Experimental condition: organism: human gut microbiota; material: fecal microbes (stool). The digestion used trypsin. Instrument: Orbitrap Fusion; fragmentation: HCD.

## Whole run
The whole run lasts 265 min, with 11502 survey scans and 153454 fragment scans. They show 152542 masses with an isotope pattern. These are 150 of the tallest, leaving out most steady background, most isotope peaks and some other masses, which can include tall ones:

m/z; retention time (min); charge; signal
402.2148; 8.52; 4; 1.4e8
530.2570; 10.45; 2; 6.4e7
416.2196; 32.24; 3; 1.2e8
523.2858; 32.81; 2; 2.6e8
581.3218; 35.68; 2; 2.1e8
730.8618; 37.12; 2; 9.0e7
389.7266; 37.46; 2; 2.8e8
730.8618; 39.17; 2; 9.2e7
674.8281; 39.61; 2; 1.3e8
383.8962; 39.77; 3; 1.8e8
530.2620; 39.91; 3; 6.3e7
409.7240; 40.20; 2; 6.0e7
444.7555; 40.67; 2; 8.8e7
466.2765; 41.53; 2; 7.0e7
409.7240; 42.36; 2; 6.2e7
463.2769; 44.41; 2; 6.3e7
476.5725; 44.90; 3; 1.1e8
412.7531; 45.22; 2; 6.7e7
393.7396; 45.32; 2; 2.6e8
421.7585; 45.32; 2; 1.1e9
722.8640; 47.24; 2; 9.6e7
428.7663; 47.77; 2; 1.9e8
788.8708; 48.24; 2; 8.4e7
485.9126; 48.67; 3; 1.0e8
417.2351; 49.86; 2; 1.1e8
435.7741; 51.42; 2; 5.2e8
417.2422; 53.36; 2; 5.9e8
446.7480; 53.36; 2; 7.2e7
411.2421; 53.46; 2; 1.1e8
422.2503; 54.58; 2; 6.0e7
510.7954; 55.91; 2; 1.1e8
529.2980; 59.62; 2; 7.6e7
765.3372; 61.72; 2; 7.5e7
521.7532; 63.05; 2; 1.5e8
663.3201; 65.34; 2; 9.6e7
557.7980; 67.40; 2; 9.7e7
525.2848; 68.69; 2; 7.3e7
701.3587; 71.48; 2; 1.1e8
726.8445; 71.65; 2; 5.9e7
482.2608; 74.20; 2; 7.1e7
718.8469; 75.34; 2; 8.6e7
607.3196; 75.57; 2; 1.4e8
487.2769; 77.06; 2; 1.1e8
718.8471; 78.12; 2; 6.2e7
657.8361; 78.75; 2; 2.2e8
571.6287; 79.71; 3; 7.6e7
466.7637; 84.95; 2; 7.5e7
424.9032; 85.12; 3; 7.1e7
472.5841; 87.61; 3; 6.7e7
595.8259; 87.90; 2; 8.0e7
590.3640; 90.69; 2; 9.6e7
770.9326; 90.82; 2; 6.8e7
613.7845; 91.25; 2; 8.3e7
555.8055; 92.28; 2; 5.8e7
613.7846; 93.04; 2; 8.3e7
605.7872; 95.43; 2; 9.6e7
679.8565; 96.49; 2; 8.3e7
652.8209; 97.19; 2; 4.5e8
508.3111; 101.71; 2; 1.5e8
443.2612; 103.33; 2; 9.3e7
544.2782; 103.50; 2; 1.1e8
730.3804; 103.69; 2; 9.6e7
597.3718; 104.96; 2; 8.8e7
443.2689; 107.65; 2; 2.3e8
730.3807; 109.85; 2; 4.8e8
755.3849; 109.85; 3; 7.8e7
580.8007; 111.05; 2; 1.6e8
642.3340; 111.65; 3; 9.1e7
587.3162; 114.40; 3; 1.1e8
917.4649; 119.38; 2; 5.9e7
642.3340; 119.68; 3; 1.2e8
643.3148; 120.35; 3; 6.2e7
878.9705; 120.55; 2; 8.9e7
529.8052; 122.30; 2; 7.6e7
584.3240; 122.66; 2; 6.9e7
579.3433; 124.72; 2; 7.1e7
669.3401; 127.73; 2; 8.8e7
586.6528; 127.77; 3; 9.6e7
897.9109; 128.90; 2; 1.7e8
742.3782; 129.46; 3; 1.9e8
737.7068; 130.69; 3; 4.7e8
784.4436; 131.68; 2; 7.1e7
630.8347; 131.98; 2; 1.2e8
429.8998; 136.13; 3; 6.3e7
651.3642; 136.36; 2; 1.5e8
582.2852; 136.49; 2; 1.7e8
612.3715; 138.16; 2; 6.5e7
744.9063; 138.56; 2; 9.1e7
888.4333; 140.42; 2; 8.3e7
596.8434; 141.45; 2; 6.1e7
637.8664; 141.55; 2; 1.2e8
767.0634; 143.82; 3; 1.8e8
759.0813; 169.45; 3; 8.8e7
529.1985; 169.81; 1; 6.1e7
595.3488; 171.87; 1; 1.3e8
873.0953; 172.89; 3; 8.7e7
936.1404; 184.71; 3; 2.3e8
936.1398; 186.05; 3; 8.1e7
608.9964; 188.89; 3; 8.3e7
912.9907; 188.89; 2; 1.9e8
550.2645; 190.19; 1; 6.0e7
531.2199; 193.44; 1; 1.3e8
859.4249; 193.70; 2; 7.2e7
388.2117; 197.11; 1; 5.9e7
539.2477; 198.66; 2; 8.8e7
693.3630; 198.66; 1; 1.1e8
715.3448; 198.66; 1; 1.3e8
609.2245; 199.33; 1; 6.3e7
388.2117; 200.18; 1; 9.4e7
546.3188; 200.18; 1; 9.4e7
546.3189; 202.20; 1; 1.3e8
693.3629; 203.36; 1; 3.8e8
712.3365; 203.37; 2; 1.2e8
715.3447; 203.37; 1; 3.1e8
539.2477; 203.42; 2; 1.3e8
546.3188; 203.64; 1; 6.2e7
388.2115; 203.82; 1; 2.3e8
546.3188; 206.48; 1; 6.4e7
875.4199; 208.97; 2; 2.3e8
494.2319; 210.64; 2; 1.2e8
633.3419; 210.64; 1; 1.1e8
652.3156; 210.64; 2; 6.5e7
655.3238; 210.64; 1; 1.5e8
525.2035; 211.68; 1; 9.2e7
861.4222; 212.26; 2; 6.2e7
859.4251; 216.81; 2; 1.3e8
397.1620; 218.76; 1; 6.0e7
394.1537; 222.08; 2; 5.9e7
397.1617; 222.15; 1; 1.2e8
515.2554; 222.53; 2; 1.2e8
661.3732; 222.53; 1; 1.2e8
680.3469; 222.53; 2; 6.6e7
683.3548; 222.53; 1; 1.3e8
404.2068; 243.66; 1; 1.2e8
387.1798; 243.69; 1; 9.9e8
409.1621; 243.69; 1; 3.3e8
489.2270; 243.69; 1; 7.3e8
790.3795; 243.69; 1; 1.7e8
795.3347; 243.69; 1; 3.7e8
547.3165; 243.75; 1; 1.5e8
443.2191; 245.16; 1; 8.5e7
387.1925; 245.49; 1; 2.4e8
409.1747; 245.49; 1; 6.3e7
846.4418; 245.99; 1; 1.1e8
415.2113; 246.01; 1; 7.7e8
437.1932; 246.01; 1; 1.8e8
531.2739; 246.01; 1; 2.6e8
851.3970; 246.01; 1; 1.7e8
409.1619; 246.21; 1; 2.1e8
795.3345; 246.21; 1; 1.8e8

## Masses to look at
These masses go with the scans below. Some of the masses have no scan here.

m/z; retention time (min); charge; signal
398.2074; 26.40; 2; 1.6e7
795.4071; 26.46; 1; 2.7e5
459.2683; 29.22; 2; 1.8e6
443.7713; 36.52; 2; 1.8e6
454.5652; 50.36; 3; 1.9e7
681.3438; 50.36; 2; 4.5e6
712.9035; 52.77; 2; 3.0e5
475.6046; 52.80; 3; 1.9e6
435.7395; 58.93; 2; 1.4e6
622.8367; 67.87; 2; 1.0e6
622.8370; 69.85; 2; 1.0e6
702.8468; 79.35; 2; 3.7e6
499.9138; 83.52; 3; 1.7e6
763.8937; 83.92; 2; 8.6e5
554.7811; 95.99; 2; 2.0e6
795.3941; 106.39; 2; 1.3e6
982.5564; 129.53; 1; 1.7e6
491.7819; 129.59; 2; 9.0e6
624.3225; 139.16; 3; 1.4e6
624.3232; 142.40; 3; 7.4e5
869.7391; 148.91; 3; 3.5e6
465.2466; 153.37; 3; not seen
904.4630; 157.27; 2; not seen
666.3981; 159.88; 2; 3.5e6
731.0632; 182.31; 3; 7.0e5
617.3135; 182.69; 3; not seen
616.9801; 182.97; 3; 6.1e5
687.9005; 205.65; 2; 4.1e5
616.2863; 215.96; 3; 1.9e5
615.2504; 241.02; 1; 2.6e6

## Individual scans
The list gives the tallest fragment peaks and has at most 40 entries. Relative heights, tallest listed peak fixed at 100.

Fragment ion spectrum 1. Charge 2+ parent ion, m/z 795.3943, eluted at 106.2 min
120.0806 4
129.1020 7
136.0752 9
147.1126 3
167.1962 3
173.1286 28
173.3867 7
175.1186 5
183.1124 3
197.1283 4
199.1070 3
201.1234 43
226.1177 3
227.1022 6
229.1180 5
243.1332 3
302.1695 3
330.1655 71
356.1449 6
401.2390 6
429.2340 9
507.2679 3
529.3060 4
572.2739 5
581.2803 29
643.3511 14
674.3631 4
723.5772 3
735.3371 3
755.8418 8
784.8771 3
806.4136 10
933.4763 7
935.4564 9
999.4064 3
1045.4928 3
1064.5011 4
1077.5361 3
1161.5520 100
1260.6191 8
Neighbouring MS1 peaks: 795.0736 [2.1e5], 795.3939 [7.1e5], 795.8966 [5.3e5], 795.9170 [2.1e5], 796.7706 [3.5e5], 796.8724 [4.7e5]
Fragment assignments: imm Y 136.08, a2 173.13, y1 175.12, b2-H2O 183.11, internal VP 197.13, internal PE-CO 199.11, b2 201.12, internal PE 227.10, internal EV 229.12, internal LE 243.13, a3 302.17, b3 330.17, internal PEE 356.14, a4 401.24, b4 429.23, y5 529.31, y11-H2O^2+ 572.27, y11^2+ 581.28, y7 643.35, y8 806.41, y9 935.46, y10 1064.50, y11 1161.55, y12 1260.62
Proposed peptide: SLEVPEEYGGPGLSR
Estimated confidence: firm

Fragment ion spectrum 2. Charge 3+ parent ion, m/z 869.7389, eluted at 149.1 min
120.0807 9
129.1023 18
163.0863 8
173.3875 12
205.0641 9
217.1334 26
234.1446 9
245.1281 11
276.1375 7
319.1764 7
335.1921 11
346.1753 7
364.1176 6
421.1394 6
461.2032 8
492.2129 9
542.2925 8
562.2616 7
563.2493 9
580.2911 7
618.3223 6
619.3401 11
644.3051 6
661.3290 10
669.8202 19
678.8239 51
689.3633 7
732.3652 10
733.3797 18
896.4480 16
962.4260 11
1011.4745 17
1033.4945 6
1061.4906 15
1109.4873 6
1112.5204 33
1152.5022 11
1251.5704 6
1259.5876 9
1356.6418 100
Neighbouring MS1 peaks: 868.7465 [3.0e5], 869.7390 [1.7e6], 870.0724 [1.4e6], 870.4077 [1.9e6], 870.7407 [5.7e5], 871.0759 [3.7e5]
Fragment assignments: no ion series assigned
Proposed peptide: unassigned

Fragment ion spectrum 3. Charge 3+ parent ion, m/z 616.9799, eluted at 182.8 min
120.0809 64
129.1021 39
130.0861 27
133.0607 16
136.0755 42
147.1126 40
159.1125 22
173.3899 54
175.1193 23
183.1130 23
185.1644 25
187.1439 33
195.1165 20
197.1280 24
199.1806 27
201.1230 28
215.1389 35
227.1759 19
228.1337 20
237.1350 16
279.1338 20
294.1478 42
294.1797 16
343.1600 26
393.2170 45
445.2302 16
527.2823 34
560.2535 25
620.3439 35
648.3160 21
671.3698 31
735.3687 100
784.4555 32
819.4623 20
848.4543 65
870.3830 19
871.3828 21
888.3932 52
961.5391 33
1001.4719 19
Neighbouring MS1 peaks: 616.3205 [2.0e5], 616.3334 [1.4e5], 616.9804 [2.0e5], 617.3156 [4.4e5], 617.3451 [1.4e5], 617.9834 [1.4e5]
Fragment assignments: y1-H2O 129.10, y1-NH3 130.09, y1 147.11, a2 187.14, b2-H2O 197.13, internal LI-CO 199.18, b2 215.14, internal LI 227.18, internal NI 228.13, y2 294.15, internal IDN 343.16, y3 393.22, b4 445.23, b5 560.25, y5 620.34, y6-CH4SO 671.37, y6 735.37, y7-CH4SO 784.46, y7 848.45, b8-H2O 870.38, b8 888.39, y8 961.54, b9 1001.47
Proposed peptide: ITETDAQELIDNIVM[Oxidation]K
Estimated confidence: tentative
Other candidates: ITETDAQEIIDNLVM[Oxidation]K - tentative

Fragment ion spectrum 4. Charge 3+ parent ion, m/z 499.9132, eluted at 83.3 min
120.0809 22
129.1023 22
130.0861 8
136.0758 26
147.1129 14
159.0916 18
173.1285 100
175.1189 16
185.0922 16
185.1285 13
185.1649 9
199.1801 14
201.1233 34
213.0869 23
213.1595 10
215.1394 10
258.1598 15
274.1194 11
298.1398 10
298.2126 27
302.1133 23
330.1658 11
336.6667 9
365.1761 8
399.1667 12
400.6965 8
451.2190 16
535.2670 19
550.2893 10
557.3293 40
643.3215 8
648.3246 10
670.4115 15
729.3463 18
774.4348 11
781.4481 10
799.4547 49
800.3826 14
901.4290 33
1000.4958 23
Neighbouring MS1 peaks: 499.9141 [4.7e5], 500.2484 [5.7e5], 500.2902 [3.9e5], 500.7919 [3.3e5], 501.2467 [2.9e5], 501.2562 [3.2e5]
Fragment assignments: imm W 159.09, y1 175.12, a2 185.09, b2 213.09, y5^2+ 336.67, y6^2+ 365.18, b3 399.17, y7^2+ 400.70, y8^2+ 451.22, y4 535.27, y10^2+ 550.29, y11^2+ 643.32, y6 729.35, y7 800.38, y8 901.43, y9 1000.50
Proposed peptide: PDWVVTAGHC[Carbamidomethyl]ISR
Estimated confidence: firm

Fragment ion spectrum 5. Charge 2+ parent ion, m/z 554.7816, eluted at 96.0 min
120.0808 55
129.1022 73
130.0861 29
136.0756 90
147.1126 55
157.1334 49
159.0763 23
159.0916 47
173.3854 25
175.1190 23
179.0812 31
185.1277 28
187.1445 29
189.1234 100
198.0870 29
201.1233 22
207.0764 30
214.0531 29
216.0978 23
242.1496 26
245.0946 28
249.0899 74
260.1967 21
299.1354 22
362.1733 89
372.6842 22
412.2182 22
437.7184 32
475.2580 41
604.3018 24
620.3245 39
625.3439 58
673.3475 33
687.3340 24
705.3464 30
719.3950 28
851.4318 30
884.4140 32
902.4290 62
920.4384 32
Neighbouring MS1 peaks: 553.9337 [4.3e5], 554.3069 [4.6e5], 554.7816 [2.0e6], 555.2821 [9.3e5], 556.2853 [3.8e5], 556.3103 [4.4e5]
Fragment assignments: y2 189.12, internal TGG-H2O 198.09, internal TGG 216.10, b2 249.09, b3 362.17, b4 475.26, b5 604.30, b6-H2O 687.33, b6 705.35, b9-H2O 902.43, b9 920.44
Proposed peptide: TM[Oxidation]LLETGGTIG
Estimated confidence: tentative
Other candidates: TM[Oxidation]LLETGGTLG - tentative

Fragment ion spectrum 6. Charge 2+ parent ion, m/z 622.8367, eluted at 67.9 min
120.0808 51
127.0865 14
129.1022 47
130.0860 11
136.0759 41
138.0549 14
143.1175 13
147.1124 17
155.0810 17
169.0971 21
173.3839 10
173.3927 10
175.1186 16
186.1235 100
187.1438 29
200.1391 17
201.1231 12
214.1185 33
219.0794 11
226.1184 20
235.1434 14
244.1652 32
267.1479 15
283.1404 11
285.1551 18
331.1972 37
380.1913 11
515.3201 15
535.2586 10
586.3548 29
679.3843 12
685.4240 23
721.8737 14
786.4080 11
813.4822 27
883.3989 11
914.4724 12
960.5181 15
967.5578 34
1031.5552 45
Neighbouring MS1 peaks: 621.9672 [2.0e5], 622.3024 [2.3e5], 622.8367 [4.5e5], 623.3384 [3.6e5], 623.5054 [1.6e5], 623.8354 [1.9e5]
Fragment assignments: y1-H2O 129.10, y1-NH3 130.09, y1 147.11, a2 186.12, internal IS 201.12, b2 214.12, internal AM[Oxidation] 219.08, y2 244.17, b3-H2O 267.15, b3 285.16, y3 331.20, y5 515.32, y6 586.35, y7 685.42, y8 813.48, b9 914.47, y9 960.52, y10-CH4SO 967.56, y10 1031.56
Proposed peptide: NVAM[Oxidation]QVAAISPK
Estimated confidence: firm

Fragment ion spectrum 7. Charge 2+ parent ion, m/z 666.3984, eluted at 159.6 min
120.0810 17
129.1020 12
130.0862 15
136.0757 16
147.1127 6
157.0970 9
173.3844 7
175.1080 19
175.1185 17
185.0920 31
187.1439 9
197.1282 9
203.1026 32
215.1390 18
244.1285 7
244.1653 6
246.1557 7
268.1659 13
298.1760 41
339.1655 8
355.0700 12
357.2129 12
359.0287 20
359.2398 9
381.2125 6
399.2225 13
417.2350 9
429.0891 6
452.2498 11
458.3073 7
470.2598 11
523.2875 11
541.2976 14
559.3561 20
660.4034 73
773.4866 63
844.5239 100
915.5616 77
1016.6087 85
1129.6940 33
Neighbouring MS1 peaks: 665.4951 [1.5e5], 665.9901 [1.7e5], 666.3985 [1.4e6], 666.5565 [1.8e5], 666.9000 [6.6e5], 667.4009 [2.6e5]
Fragment assignments: a2 175.11, y1 175.12, b2-H2O 185.09, internal TL-CO 187.14, internal TL-H2O 197.13, b2 203.10, internal TL 215.14, internal TAA 244.13, y2 246.16, b3-H2O 298.18, internal LTAA 357.21, y3 359.24, b4-H2O 399.22, b4 417.24, y4 458.31, b5-H2O 470.26, b6-H2O 541.30, y5 559.36, y6 660.40, y7 773.49, y8 844.52, y9 915.56, y10 1016.61, y11 1129.69
Proposed peptide: TTLTAAITTVLAR
Estimated confidence: firm

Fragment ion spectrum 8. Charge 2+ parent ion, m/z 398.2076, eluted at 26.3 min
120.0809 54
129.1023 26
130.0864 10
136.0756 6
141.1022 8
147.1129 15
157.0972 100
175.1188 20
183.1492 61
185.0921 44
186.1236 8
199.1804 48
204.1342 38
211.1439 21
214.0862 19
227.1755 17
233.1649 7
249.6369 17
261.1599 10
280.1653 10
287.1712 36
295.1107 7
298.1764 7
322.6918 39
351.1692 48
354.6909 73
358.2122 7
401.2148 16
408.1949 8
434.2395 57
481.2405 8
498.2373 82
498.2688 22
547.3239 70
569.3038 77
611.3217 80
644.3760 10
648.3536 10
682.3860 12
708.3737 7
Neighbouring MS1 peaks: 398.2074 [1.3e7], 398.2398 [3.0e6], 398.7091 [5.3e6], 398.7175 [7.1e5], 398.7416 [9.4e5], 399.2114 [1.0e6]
Fragment assignments: imm F 120.08, y1-H2O 129.10, y1-NH3 130.09, y1 147.11, a2 157.10, internal PL-CO 183.15, b2 185.09, y2-H2O 186.12, y2 204.13, internal PL 211.14, internal LF-CO 233.16, internal LF 261.16, b3-H2O 280.17, y3-CH4SO 287.17, internal FM[Oxidation] 295.11, b3 298.18, y6-CH4SO^2+ 322.69, y3 351.17, y6^2+ 354.69, internal PLF 358.21, internal LFM[Oxidation] 408.19, y4-CH4SO 434.24, y4 498.24, y5-CH4SO 547.32, y5 611.32, y6-CH4SO 644.38, y6 708.37
Proposed peptide: SPLFM[Oxidation]GK
Estimated confidence: good

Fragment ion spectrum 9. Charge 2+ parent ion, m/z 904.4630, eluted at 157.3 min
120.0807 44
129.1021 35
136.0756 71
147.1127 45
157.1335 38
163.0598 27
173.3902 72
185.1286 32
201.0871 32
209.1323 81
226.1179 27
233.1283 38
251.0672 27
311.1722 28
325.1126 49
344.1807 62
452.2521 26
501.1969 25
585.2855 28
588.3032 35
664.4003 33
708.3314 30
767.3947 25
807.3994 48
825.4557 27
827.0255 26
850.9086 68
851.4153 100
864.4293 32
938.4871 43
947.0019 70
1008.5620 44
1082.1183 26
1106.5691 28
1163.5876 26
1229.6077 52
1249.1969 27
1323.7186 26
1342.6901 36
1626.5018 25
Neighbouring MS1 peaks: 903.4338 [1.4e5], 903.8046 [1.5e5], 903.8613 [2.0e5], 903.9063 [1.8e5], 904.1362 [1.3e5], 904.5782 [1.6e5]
Fragment assignments: no ion series assigned
Proposed peptide: unidentified

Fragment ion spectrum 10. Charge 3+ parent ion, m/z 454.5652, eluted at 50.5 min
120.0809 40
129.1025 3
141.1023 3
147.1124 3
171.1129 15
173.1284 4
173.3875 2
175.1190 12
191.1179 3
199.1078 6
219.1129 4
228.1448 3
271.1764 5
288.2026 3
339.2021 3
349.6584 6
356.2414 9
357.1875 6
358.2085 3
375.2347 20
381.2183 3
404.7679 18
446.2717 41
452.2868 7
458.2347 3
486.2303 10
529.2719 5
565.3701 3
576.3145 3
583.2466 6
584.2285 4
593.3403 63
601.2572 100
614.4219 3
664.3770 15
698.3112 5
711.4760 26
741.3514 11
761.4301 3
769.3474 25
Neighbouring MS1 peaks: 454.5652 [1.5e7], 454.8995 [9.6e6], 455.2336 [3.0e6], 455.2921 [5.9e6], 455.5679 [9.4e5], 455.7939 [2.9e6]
Fragment assignments: imm F 120.08, y1 175.12, internal AF-CO 191.12, internal AF 219.11, b2 228.14, y2-NH3 271.18, y2 288.20, b6^2+ 349.66, b3 357.19, y3-NH3 358.21, y3 375.23, y7^2+ 381.22, y4 446.27, a4 458.23, b4 486.23, y5-NH3 576.31, b5-H2O 583.25, b5-NH3 584.23, y5 593.34, b5 601.26, y6 664.38, b6 698.31, a7 741.35, y7 761.43, b7 769.35
Proposed peptide: RAEEDPAFASIR
Estimated confidence: firm

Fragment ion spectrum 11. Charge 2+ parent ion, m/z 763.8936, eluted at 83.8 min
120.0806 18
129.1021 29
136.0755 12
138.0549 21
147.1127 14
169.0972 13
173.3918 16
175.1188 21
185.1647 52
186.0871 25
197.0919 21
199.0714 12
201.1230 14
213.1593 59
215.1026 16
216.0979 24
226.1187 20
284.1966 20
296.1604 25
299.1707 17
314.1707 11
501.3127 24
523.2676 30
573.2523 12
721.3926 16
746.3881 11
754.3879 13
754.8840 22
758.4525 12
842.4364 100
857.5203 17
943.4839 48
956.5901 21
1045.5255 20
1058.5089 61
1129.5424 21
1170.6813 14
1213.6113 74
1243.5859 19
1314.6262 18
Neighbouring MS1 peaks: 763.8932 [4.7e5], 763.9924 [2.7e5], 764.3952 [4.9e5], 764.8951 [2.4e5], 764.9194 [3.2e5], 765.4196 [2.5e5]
Fragment assignments: y1 175.12, a2 185.16, internal AN 186.09, b2 213.16, b3 284.20, internal LAN 299.17, y5 501.31, precursor-H2O^2+ 754.88, y8 842.44, y9 943.48, y10 1058.51, y11 1129.54, y12 1243.59, y13 1314.63
Proposed peptide: VLANADTPEDALAAR
Estimated confidence: firm

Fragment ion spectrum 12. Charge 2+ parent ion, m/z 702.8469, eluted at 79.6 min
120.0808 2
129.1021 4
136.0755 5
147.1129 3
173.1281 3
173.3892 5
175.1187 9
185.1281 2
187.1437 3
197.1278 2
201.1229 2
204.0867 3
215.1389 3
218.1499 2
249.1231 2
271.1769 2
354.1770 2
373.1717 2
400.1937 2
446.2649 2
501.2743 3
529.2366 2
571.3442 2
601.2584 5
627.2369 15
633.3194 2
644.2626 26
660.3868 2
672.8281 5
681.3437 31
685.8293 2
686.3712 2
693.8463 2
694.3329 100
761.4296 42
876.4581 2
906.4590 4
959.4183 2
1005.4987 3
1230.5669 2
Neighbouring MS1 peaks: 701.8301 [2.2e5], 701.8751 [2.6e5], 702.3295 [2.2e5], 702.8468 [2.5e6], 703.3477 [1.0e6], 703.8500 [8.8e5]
Fragment assignments: imm F 120.08, internal SI-CO 173.13, y1 175.12, internal SI 201.12, y2-NH3 271.18, b3 400.19, b4 529.24, b5-NH3 627.24, b5 644.26, precursor-H2O^2+ 693.85, precursor-NH3^2+ 694.33, y7 761.43, y8 876.46, b8 959.42, y9 1005.50, b11 1230.57
Proposed peptide: [Carbamyl]-RAEEDPAFASIR
Estimated confidence: speculative

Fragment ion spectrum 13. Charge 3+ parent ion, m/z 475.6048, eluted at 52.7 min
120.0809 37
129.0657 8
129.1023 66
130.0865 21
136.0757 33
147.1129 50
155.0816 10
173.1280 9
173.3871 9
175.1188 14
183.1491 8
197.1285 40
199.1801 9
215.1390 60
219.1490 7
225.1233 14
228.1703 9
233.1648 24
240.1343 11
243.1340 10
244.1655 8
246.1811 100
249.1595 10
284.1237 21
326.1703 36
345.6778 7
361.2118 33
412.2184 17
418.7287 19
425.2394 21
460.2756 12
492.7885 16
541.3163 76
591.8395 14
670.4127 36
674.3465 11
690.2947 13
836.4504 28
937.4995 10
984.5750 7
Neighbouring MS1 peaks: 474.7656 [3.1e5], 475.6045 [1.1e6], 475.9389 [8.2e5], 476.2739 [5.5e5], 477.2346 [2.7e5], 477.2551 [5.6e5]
Fragment assignments: y1-H2O 129.10, y1-NH3 130.09, y1 147.11, internal PG 155.08, a2 215.14, b2-H2O 225.12, y2-H2O 228.17, b2 243.13, y2 246.18, internal PGE 284.12, b3-H2O 326.17, y3 361.21, internal PGEK 412.22, internal PIVD 425.24, y4 460.28, y9^2+ 492.79, y10^2+ 541.32, y11^2+ 591.84, y6 670.41, y9 984.58
Proposed peptide: EITPGEKPIVDVK
Estimated confidence: firm

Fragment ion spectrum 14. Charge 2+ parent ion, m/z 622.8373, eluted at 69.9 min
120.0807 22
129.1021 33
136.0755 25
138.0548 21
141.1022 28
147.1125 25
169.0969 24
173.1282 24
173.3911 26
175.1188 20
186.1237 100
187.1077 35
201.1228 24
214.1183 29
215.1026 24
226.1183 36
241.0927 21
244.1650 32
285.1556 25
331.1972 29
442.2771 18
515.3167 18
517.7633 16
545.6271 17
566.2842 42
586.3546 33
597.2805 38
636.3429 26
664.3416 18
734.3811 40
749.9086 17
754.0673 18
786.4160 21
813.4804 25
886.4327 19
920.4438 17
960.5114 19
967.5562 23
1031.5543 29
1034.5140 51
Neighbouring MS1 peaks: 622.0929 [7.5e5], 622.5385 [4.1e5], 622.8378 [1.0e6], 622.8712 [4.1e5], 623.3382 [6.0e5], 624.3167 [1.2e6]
Same precursor as scan 6, but 2 min later. Shared peaks include that scan's y1, y2, y3, y5, y6, y8, y9 and y10.
Fragment assignments: y1-H2O 129.10, y1 147.11, a2 186.12, b2 214.12, y2 244.17, b3 285.16, y3 331.20, y5 515.32, y6 586.35, y8 813.48, y9 960.51, y10-CH4SO 967.56, y10 1031.55
Proposed peptide: NVAM[Oxidation]QVAAISPK
Estimated confidence: firm

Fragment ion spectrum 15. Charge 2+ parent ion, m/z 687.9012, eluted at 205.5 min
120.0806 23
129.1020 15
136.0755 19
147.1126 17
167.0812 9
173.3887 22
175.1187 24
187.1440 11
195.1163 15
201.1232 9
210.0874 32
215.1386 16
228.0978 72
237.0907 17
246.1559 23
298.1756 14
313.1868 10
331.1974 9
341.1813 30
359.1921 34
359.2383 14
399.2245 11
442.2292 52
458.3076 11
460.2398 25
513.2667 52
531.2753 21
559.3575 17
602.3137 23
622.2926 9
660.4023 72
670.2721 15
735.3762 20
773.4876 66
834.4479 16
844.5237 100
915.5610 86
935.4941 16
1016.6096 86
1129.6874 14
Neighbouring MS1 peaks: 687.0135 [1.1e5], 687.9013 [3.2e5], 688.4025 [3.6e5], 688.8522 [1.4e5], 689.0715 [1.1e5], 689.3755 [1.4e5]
Relative to scan 7, the neutral mass is about 43.01 Da heavier. Shared peaks include scan 7's y4, y5, y6, y7, y8, y9, y10 and y11. Shifted by that mass: that scan's b4 to 460.24.
Fragment assignments: y1 175.12, internal TL-CO 187.14, internal TV 201.12, internal TL 215.14, b2-H2O 228.10, y2 246.16, a3 331.20, b3-H2O 341.18, b3 359.19, y3 359.24, b4-H2O 442.23, y4 458.31, b4 460.24, b5-H2O 513.27, b5 531.28, y5 559.36, b6 602.31, y6 660.40, y7 773.49, y8 844.52, y9 915.56, y10 1016.61, y11 1129.69
Proposed peptide: [Carbamyl]-TTLTAAITTVLAR
Estimated confidence: good

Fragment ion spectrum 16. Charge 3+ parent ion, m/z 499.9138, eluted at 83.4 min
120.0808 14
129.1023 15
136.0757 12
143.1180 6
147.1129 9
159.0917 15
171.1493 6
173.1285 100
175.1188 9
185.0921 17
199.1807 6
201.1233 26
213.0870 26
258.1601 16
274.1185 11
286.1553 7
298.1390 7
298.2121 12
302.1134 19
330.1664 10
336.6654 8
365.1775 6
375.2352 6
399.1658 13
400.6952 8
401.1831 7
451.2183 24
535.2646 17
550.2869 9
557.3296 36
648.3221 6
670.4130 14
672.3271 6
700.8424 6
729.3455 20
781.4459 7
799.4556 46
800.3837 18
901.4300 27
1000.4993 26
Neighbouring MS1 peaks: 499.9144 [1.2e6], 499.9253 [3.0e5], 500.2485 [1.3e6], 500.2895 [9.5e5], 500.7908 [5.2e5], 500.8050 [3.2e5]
The same precursor as scan 4 and at about the same time. Recurring here: that scan's y6, y6^2+, y7, y7^2+, y8, y8^2+, y9 and y10^2+.
Fragment assignments: imm W 159.09, y1 175.12, a2 185.09, b2 213.09, y5^2+ 336.67, y6^2+ 365.18, y3 375.24, b3 399.17, y7^2+ 400.70, internal DWV 401.18, y8^2+ 451.22, y4 535.26, y10^2+ 550.29, y5 672.33, y12^2+ 700.84, y6 729.35, y7 800.38, y8 901.43, y9 1000.50
Proposed peptide: PDWVVTAGHC[Carbamidomethyl]ISR
Estimated confidence: firm

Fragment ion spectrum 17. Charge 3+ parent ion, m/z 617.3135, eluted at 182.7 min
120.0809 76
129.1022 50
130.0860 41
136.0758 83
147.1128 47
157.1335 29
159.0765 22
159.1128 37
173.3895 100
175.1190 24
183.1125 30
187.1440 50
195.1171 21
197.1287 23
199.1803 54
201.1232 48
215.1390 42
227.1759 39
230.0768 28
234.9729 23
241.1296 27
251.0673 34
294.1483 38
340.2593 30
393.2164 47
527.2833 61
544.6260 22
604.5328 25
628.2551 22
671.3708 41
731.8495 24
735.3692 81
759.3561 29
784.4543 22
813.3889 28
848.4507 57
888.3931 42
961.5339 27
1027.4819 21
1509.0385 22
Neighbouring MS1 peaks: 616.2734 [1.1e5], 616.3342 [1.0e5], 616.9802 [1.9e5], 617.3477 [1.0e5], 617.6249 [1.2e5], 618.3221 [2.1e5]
Fragment assignments: y1-H2O 129.10, y1-NH3 130.09, y1 147.11, a2 187.14, b2-H2O 197.13, b2 215.14, y2 294.15, y3 393.22, y6-CH4SO 671.37, y6 735.37, b7 759.36, y7-CH4SO 784.45, y7 848.45, b8 888.39, y8 961.53
Proposed peptide: ITETDAQELIDNIVM[Oxidation]K isolated at M+1
Estimated confidence: tentative
Other candidates: ITETDAQEIIDNLVM[Oxidation]K isolated at M+1 - tentative

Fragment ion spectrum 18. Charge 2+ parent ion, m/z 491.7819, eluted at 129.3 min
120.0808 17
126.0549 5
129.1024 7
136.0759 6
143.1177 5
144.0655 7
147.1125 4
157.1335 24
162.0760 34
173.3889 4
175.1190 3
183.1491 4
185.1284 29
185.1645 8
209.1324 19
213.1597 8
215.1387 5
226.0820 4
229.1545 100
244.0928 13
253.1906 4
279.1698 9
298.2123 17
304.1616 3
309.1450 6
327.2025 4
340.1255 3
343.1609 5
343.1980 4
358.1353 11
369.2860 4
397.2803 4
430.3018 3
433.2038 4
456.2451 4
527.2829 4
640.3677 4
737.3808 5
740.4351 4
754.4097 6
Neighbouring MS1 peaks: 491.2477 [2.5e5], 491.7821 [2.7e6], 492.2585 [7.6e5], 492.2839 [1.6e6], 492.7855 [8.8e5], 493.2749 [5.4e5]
Fragment assignments: a2 157.13, b2 185.13, internal LV-CO 185.16, internal LV 213.16, internal NE-H2O 226.08, y2 229.15, internal NE 244.09, b3 298.21, internal LVN 327.20, internal NEN-H2O 340.13, internal VNE 343.16, y3 343.20, internal NEN 358.14, a4 369.29, b4 397.28, internal LVNE 456.25, b6 640.37, b7-NH3 737.38, b7 754.41
Proposed peptide: LALVNENPL
Estimated confidence: firm

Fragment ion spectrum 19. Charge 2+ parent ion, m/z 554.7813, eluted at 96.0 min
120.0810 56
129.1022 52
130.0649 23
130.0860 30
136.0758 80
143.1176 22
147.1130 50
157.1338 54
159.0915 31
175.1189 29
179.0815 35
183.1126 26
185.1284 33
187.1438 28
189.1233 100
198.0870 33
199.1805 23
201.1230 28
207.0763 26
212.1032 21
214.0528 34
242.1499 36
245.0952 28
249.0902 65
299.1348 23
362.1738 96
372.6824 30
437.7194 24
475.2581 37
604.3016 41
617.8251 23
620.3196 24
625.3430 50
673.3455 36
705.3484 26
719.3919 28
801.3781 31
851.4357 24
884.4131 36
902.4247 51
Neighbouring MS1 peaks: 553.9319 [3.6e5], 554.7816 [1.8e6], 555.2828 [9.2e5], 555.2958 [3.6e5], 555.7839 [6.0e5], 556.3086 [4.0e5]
Fragment assignments: y2 189.12, b2 249.09, b3 362.17, b4 475.26, b5 604.30, b6 705.35, b8-H2O 801.38, b9-H2O 902.42
Proposed peptide: TM[Oxidation]LLETGGTIG
Estimated confidence: tentative
Other candidates: TM[Oxidation]LLETGGTLG - tentative

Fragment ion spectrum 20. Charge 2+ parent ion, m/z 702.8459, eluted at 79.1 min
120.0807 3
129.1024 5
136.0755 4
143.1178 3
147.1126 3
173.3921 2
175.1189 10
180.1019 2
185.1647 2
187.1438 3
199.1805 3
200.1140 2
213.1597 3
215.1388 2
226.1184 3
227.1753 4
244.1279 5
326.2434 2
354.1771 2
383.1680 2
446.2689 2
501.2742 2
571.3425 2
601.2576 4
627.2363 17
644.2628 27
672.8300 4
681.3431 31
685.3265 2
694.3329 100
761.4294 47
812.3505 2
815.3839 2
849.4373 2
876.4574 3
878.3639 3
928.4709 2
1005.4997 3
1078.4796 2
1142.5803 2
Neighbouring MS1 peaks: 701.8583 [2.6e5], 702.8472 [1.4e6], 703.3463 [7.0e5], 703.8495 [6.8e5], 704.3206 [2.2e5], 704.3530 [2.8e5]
Compared with scan 10, the neutral mass is about 43.00 Da heavier. The peaks in common include scan 10's y1, y4 and y7. Shifted by that mass: scan 10's b5 to 644.26, b7 to 812.35.
Fragment assignments: imm F 120.08, y1 175.12, b1 200.11, b3-NH3 383.17, y4 446.27, b5-NH3 627.24, b5 644.26, precursor-NH3^2+ 694.33, y7 761.43, b7 812.35, y8 876.46, y9 1005.50
Proposed peptide: [Carbamyl]-RAEEDPAFASIR
Estimated confidence: good

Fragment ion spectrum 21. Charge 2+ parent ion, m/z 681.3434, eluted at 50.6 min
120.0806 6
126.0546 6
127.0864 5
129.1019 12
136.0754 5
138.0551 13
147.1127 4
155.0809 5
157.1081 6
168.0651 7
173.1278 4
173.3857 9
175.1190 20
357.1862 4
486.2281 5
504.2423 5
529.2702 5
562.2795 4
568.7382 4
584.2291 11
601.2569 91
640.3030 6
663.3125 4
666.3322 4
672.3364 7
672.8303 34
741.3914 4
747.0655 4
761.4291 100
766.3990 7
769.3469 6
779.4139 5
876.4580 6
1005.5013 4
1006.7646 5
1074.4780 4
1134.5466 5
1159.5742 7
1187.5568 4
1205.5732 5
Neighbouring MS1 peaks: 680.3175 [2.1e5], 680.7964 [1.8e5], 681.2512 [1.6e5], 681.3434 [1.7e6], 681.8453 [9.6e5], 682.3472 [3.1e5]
Same neutral mass as scan 10, at another charge and at about the same time. Recurring here: that scan's b3, b4, b5, b7, y1 and y7.
Fragment assignments: imm F 120.08, y1-H2O 157.11, y1 175.12, b3 357.19, b4 486.23, b5-NH3 584.23, b5 601.26, precursor-H2O^2+ 672.34, precursor-NH3^2+ 672.83, y7 761.43, b7 769.35, y8 876.46, y9 1005.50, b10 1074.48, y10 1134.55, a11 1159.57, b11 1187.56, y11 1205.57
Proposed peptide: RAEEDPAFASIR
Estimated confidence: firm

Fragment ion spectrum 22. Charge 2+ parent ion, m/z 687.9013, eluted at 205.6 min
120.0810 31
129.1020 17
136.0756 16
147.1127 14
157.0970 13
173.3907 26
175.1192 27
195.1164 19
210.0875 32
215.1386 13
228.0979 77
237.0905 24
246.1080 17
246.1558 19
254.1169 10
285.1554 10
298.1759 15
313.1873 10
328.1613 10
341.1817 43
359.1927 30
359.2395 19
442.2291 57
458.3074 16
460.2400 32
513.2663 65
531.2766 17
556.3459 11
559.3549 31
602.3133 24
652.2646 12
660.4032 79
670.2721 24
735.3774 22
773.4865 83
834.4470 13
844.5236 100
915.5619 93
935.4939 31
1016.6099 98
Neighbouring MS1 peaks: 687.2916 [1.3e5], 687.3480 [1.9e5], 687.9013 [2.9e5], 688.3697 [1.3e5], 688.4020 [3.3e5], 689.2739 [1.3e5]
The same precursor as scan 15 and at about the same time. Shared peaks include scan 15's y3, y4, y5, y6, y7, y8, y9 and y10.
Fragment assignments: y1 175.12, internal TL 215.14, b2-H2O 228.10, b2 246.11, y2 246.16, b3-H2O 341.18, b3 359.19, y3 359.24, b4-H2O 442.23, y4 458.31, b4 460.24, b5-H2O 513.27, b5 531.28, y11-H2O^2+ 556.35, y5 559.35, b6 602.31, y6 660.40, y7 773.49, y8 844.52, y9 915.56, y10 1016.61
Proposed peptide: [Carbamyl]-TTLTAAITTVLAR
Estimated confidence: good

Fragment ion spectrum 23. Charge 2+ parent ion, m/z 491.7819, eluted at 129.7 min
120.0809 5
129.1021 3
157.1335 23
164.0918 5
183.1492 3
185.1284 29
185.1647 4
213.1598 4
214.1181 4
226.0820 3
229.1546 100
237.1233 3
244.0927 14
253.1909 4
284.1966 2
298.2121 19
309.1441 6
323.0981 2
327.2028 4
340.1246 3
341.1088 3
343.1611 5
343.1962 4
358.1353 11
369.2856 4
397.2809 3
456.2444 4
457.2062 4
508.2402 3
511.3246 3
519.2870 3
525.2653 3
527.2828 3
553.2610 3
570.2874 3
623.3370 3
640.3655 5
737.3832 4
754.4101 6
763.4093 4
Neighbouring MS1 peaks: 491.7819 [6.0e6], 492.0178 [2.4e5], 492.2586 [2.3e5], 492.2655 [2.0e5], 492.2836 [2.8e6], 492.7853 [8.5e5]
Same precursor as scan 18 and at about the same time. Recurring here: scan 18's b2, b3, b4, b6, b7, y2 and y3.
Fragment assignments: a2 157.13, b2 185.13, internal LV-CO 185.16, internal LV 213.16, internal VN 214.12, internal NE-H2O 226.08, y2 229.15, internal NE 244.09, internal ALV 284.20, b3 298.21, internal LVN 327.20, internal NEN-H2O 340.12, internal VNE 343.16, y3 343.20, internal NEN 358.14, a4 369.29, b4 397.28, internal LVNE 456.24, internal VNEN 457.21, b5 511.32, b6-NH3 623.34, b6 640.37, b7-NH3 737.38, b7 754.41
Proposed peptide: LALVNENPL
Estimated confidence: firm

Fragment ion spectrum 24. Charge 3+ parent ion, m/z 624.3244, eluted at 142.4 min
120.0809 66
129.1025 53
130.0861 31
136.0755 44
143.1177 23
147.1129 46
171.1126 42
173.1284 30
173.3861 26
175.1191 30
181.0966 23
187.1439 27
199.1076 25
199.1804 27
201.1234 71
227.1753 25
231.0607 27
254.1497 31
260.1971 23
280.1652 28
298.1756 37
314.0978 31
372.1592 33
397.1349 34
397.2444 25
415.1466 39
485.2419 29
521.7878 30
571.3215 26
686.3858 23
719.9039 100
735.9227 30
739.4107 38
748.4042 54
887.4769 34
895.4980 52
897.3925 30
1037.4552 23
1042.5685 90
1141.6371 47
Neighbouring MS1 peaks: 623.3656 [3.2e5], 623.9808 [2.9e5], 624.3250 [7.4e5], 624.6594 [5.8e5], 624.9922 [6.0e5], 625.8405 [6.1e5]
Fragment assignments: imm F 120.08, y1-H2O 129.10, y1-NH3 130.09, y1 147.11, internal TP-CO 171.11, internal TV-CO 173.13, internal TP-H2O 181.10, y3^2+ 187.14, internal TP 199.11, internal IL-CO 199.18, internal TV 201.12, internal IL 227.18, b2 231.06, y2 260.20, internal PTV-H2O 280.17, internal PTV 298.18, b3-H2O 314.10, internal PTVV 397.24, b4-H2O 415.15, y9^2+ 521.79, y10^2+ 571.32, y13^2+ 719.90, y6 739.41, y8 895.50, y9 1042.57, y10 1141.64
Proposed peptide: DDTTPTVVFGVNHDILK
Estimated confidence: firm

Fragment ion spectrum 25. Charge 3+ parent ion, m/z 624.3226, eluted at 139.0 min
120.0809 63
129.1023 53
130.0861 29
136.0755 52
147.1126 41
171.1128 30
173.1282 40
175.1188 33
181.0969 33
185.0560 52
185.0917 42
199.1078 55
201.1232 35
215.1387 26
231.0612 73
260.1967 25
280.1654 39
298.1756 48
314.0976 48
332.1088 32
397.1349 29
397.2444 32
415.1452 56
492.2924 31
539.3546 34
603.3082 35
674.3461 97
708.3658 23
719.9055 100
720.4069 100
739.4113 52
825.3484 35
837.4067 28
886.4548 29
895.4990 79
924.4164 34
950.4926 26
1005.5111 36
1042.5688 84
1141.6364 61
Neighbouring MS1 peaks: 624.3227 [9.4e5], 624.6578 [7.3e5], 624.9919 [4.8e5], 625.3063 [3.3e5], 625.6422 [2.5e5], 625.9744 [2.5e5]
The same precursor as scan 24, but 3 min earlier. The peaks in common include scan 24's b2, y1, y2, y6, y8, y9, y10 and y13^2+.
Fragment assignments: imm F 120.08, y1-H2O 129.10, y1-NH3 130.09, y1 147.11, internal TP-CO 171.11, internal TV-CO 173.13, internal TP-H2O 181.10, internal TP 199.11, internal TV 201.12, b2 231.06, y2 260.20, internal PTV-H2O 280.17, internal PTV 298.18, b3-H2O 314.10, b3 332.11, internal PTVV 397.24, b4-H2O 415.15, y13^2+ 719.91, y13^2+ 13C 720.41, y6 739.41, y8 895.50, y9 1042.57, y10 1141.64
Proposed peptide: DDTTPTVVFGVNHDILK
Estimated confidence: firm

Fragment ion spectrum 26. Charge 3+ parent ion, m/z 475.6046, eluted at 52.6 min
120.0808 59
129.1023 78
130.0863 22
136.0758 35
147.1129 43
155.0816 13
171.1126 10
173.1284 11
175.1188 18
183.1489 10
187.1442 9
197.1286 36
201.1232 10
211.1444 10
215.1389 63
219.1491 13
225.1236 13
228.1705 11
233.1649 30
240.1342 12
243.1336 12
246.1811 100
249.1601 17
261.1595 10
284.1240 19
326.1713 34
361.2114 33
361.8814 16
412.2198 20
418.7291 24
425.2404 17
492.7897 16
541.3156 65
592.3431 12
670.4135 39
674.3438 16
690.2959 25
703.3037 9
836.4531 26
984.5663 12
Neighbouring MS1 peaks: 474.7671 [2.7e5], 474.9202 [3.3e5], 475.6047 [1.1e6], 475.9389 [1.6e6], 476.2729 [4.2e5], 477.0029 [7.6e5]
The same precursor as scan 13 and at about the same time. Shared peaks include that scan's b2, y1, y2, y3, y6, y9, y9^2+ and y10^2+.
Fragment assignments: y1-H2O 129.10, y1-NH3 130.09, y1 147.11, internal PG 155.08, internal PI-CO 183.15, internal PI 211.14, a2 215.14, b2-H2O 225.12, y2-H2O 228.17, b2 243.13, y2 246.18, internal PGE 284.12, b3-H2O 326.17, y3 361.21, internal PGEK 412.22, internal PIVD 425.24, y9^2+ 492.79, y10^2+ 541.32, y6 670.41, y9 984.57
Proposed peptide: EITPGEKPIVDVK
Estimated confidence: firm

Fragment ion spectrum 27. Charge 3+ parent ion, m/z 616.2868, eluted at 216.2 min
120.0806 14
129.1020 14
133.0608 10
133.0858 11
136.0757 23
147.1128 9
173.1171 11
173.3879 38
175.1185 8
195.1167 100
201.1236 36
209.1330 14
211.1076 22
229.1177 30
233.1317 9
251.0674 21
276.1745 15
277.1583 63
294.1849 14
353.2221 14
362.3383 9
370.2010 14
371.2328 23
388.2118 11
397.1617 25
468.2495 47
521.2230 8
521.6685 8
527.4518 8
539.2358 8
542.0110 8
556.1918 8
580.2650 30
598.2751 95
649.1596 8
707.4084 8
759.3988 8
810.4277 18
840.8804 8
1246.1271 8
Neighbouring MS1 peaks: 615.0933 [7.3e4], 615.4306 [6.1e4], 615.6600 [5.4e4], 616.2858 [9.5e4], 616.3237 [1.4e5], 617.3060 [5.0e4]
Fragment assignments: no ion series assigned
Proposed peptide: unknown

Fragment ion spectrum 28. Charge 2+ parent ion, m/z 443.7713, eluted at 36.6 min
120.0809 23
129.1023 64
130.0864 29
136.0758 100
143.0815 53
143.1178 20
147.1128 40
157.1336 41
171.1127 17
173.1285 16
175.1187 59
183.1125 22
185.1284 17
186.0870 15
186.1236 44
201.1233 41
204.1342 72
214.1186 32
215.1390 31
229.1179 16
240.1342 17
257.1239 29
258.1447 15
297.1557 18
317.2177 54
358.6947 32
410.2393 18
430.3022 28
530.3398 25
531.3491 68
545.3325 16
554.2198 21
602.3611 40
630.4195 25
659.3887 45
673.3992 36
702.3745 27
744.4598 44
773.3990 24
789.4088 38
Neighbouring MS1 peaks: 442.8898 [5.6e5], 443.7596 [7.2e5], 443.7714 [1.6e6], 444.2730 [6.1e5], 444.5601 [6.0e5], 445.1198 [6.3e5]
Fragment assignments: y1-H2O 129.10, y1-NH3 130.09, b2 143.08, y1 147.11, y2-H2O 186.12, y2 204.13, b3 257.12, y3 317.22, y4 430.30, y5 531.35, y6 630.42, y7 744.46
Proposed peptide: AANVTLIGK
Estimated confidence: firm

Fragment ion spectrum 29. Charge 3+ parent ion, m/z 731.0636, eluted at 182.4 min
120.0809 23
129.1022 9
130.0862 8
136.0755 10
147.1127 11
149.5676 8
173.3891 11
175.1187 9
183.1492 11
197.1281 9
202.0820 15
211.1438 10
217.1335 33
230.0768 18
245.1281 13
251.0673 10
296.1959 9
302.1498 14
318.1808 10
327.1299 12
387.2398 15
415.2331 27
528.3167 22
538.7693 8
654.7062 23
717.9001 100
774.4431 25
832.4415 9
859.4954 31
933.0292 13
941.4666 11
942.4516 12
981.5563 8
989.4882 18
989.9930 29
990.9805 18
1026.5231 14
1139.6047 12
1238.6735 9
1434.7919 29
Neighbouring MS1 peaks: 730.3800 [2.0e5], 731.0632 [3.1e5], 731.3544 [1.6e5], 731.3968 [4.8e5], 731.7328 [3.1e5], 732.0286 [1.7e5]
Fragment assignments: no ion series assigned
Proposed peptide: unknown

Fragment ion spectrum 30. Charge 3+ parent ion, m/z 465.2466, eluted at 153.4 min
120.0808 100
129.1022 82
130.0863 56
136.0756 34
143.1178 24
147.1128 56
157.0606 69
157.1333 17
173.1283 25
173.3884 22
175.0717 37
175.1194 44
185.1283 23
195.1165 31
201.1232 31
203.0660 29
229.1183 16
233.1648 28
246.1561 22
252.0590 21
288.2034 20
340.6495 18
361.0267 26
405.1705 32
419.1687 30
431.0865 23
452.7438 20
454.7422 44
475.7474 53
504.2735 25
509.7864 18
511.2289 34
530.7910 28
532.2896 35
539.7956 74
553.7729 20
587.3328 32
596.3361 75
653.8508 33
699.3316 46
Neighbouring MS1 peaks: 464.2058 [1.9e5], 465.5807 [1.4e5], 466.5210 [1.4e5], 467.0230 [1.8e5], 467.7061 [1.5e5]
Fragment assignments: y1-H2O 129.10, y1-NH3 130.09, y1 147.11, a2 175.07, b2 203.07, y8^2+ 454.74, y9^2+ 504.27, y10-H2O^2+ 530.79, y10^2+ 539.80, y11-H2O^2+ 587.33, y11^2+ 596.34, y12^2+ 653.85
Proposed peptide: SDLAVPSELALLK, carrying a calcium ion in place of two protons (+37.947 Da) at an undetermined site
Estimated confidence: good

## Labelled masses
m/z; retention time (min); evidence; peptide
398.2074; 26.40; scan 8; SPLFM[Oxidation]GK
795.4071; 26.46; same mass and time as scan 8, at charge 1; SPLFM[Oxidation]GK
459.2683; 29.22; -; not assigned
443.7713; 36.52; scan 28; AANVTLIGK
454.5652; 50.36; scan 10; RAEEDPAFASIR
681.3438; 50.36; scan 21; RAEEDPAFASIR
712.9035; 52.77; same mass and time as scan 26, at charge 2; EITPGEKPIVDVK
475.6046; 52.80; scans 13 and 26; EITPGEKPIVDVK
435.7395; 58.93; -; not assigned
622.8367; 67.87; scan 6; NVAM[Oxidation]QVAAISPK
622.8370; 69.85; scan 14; NVAM[Oxidation]QVAAISPK
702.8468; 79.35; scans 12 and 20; [Carbamyl]-RAEEDPAFASIR
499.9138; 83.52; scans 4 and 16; PDWVVTAGHC[Carbamidomethyl]ISR
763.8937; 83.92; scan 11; VLANADTPEDALAAR
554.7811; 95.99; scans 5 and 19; TM[Oxidation]LLETGGTIG (I or L uncertain)
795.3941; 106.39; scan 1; SLEVPEEYGGPGLSR
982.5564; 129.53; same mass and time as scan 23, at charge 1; LALVNENPL
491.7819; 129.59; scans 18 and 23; LALVNENPL
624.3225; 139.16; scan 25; DDTTPTVVFGVNHDILK
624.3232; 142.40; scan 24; DDTTPTVVFGVNHDILK
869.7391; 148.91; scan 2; not assigned
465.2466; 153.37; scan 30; SDLAVPSELALLK plus a calcium ion in place of two protons (+37.947 Da), site not determined
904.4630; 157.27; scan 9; not assigned
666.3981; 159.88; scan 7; TTLTAAITTVLAR
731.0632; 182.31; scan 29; not assigned
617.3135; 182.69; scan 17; ITETDAQELIDNIVM[Oxidation]K isolated at M+1 (I or L uncertain)
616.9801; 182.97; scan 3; ITETDAQELIDNIVM[Oxidation]K (I or L uncertain)
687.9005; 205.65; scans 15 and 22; [Carbamyl]-TTLTAAITTVLAR
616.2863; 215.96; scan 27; not assigned
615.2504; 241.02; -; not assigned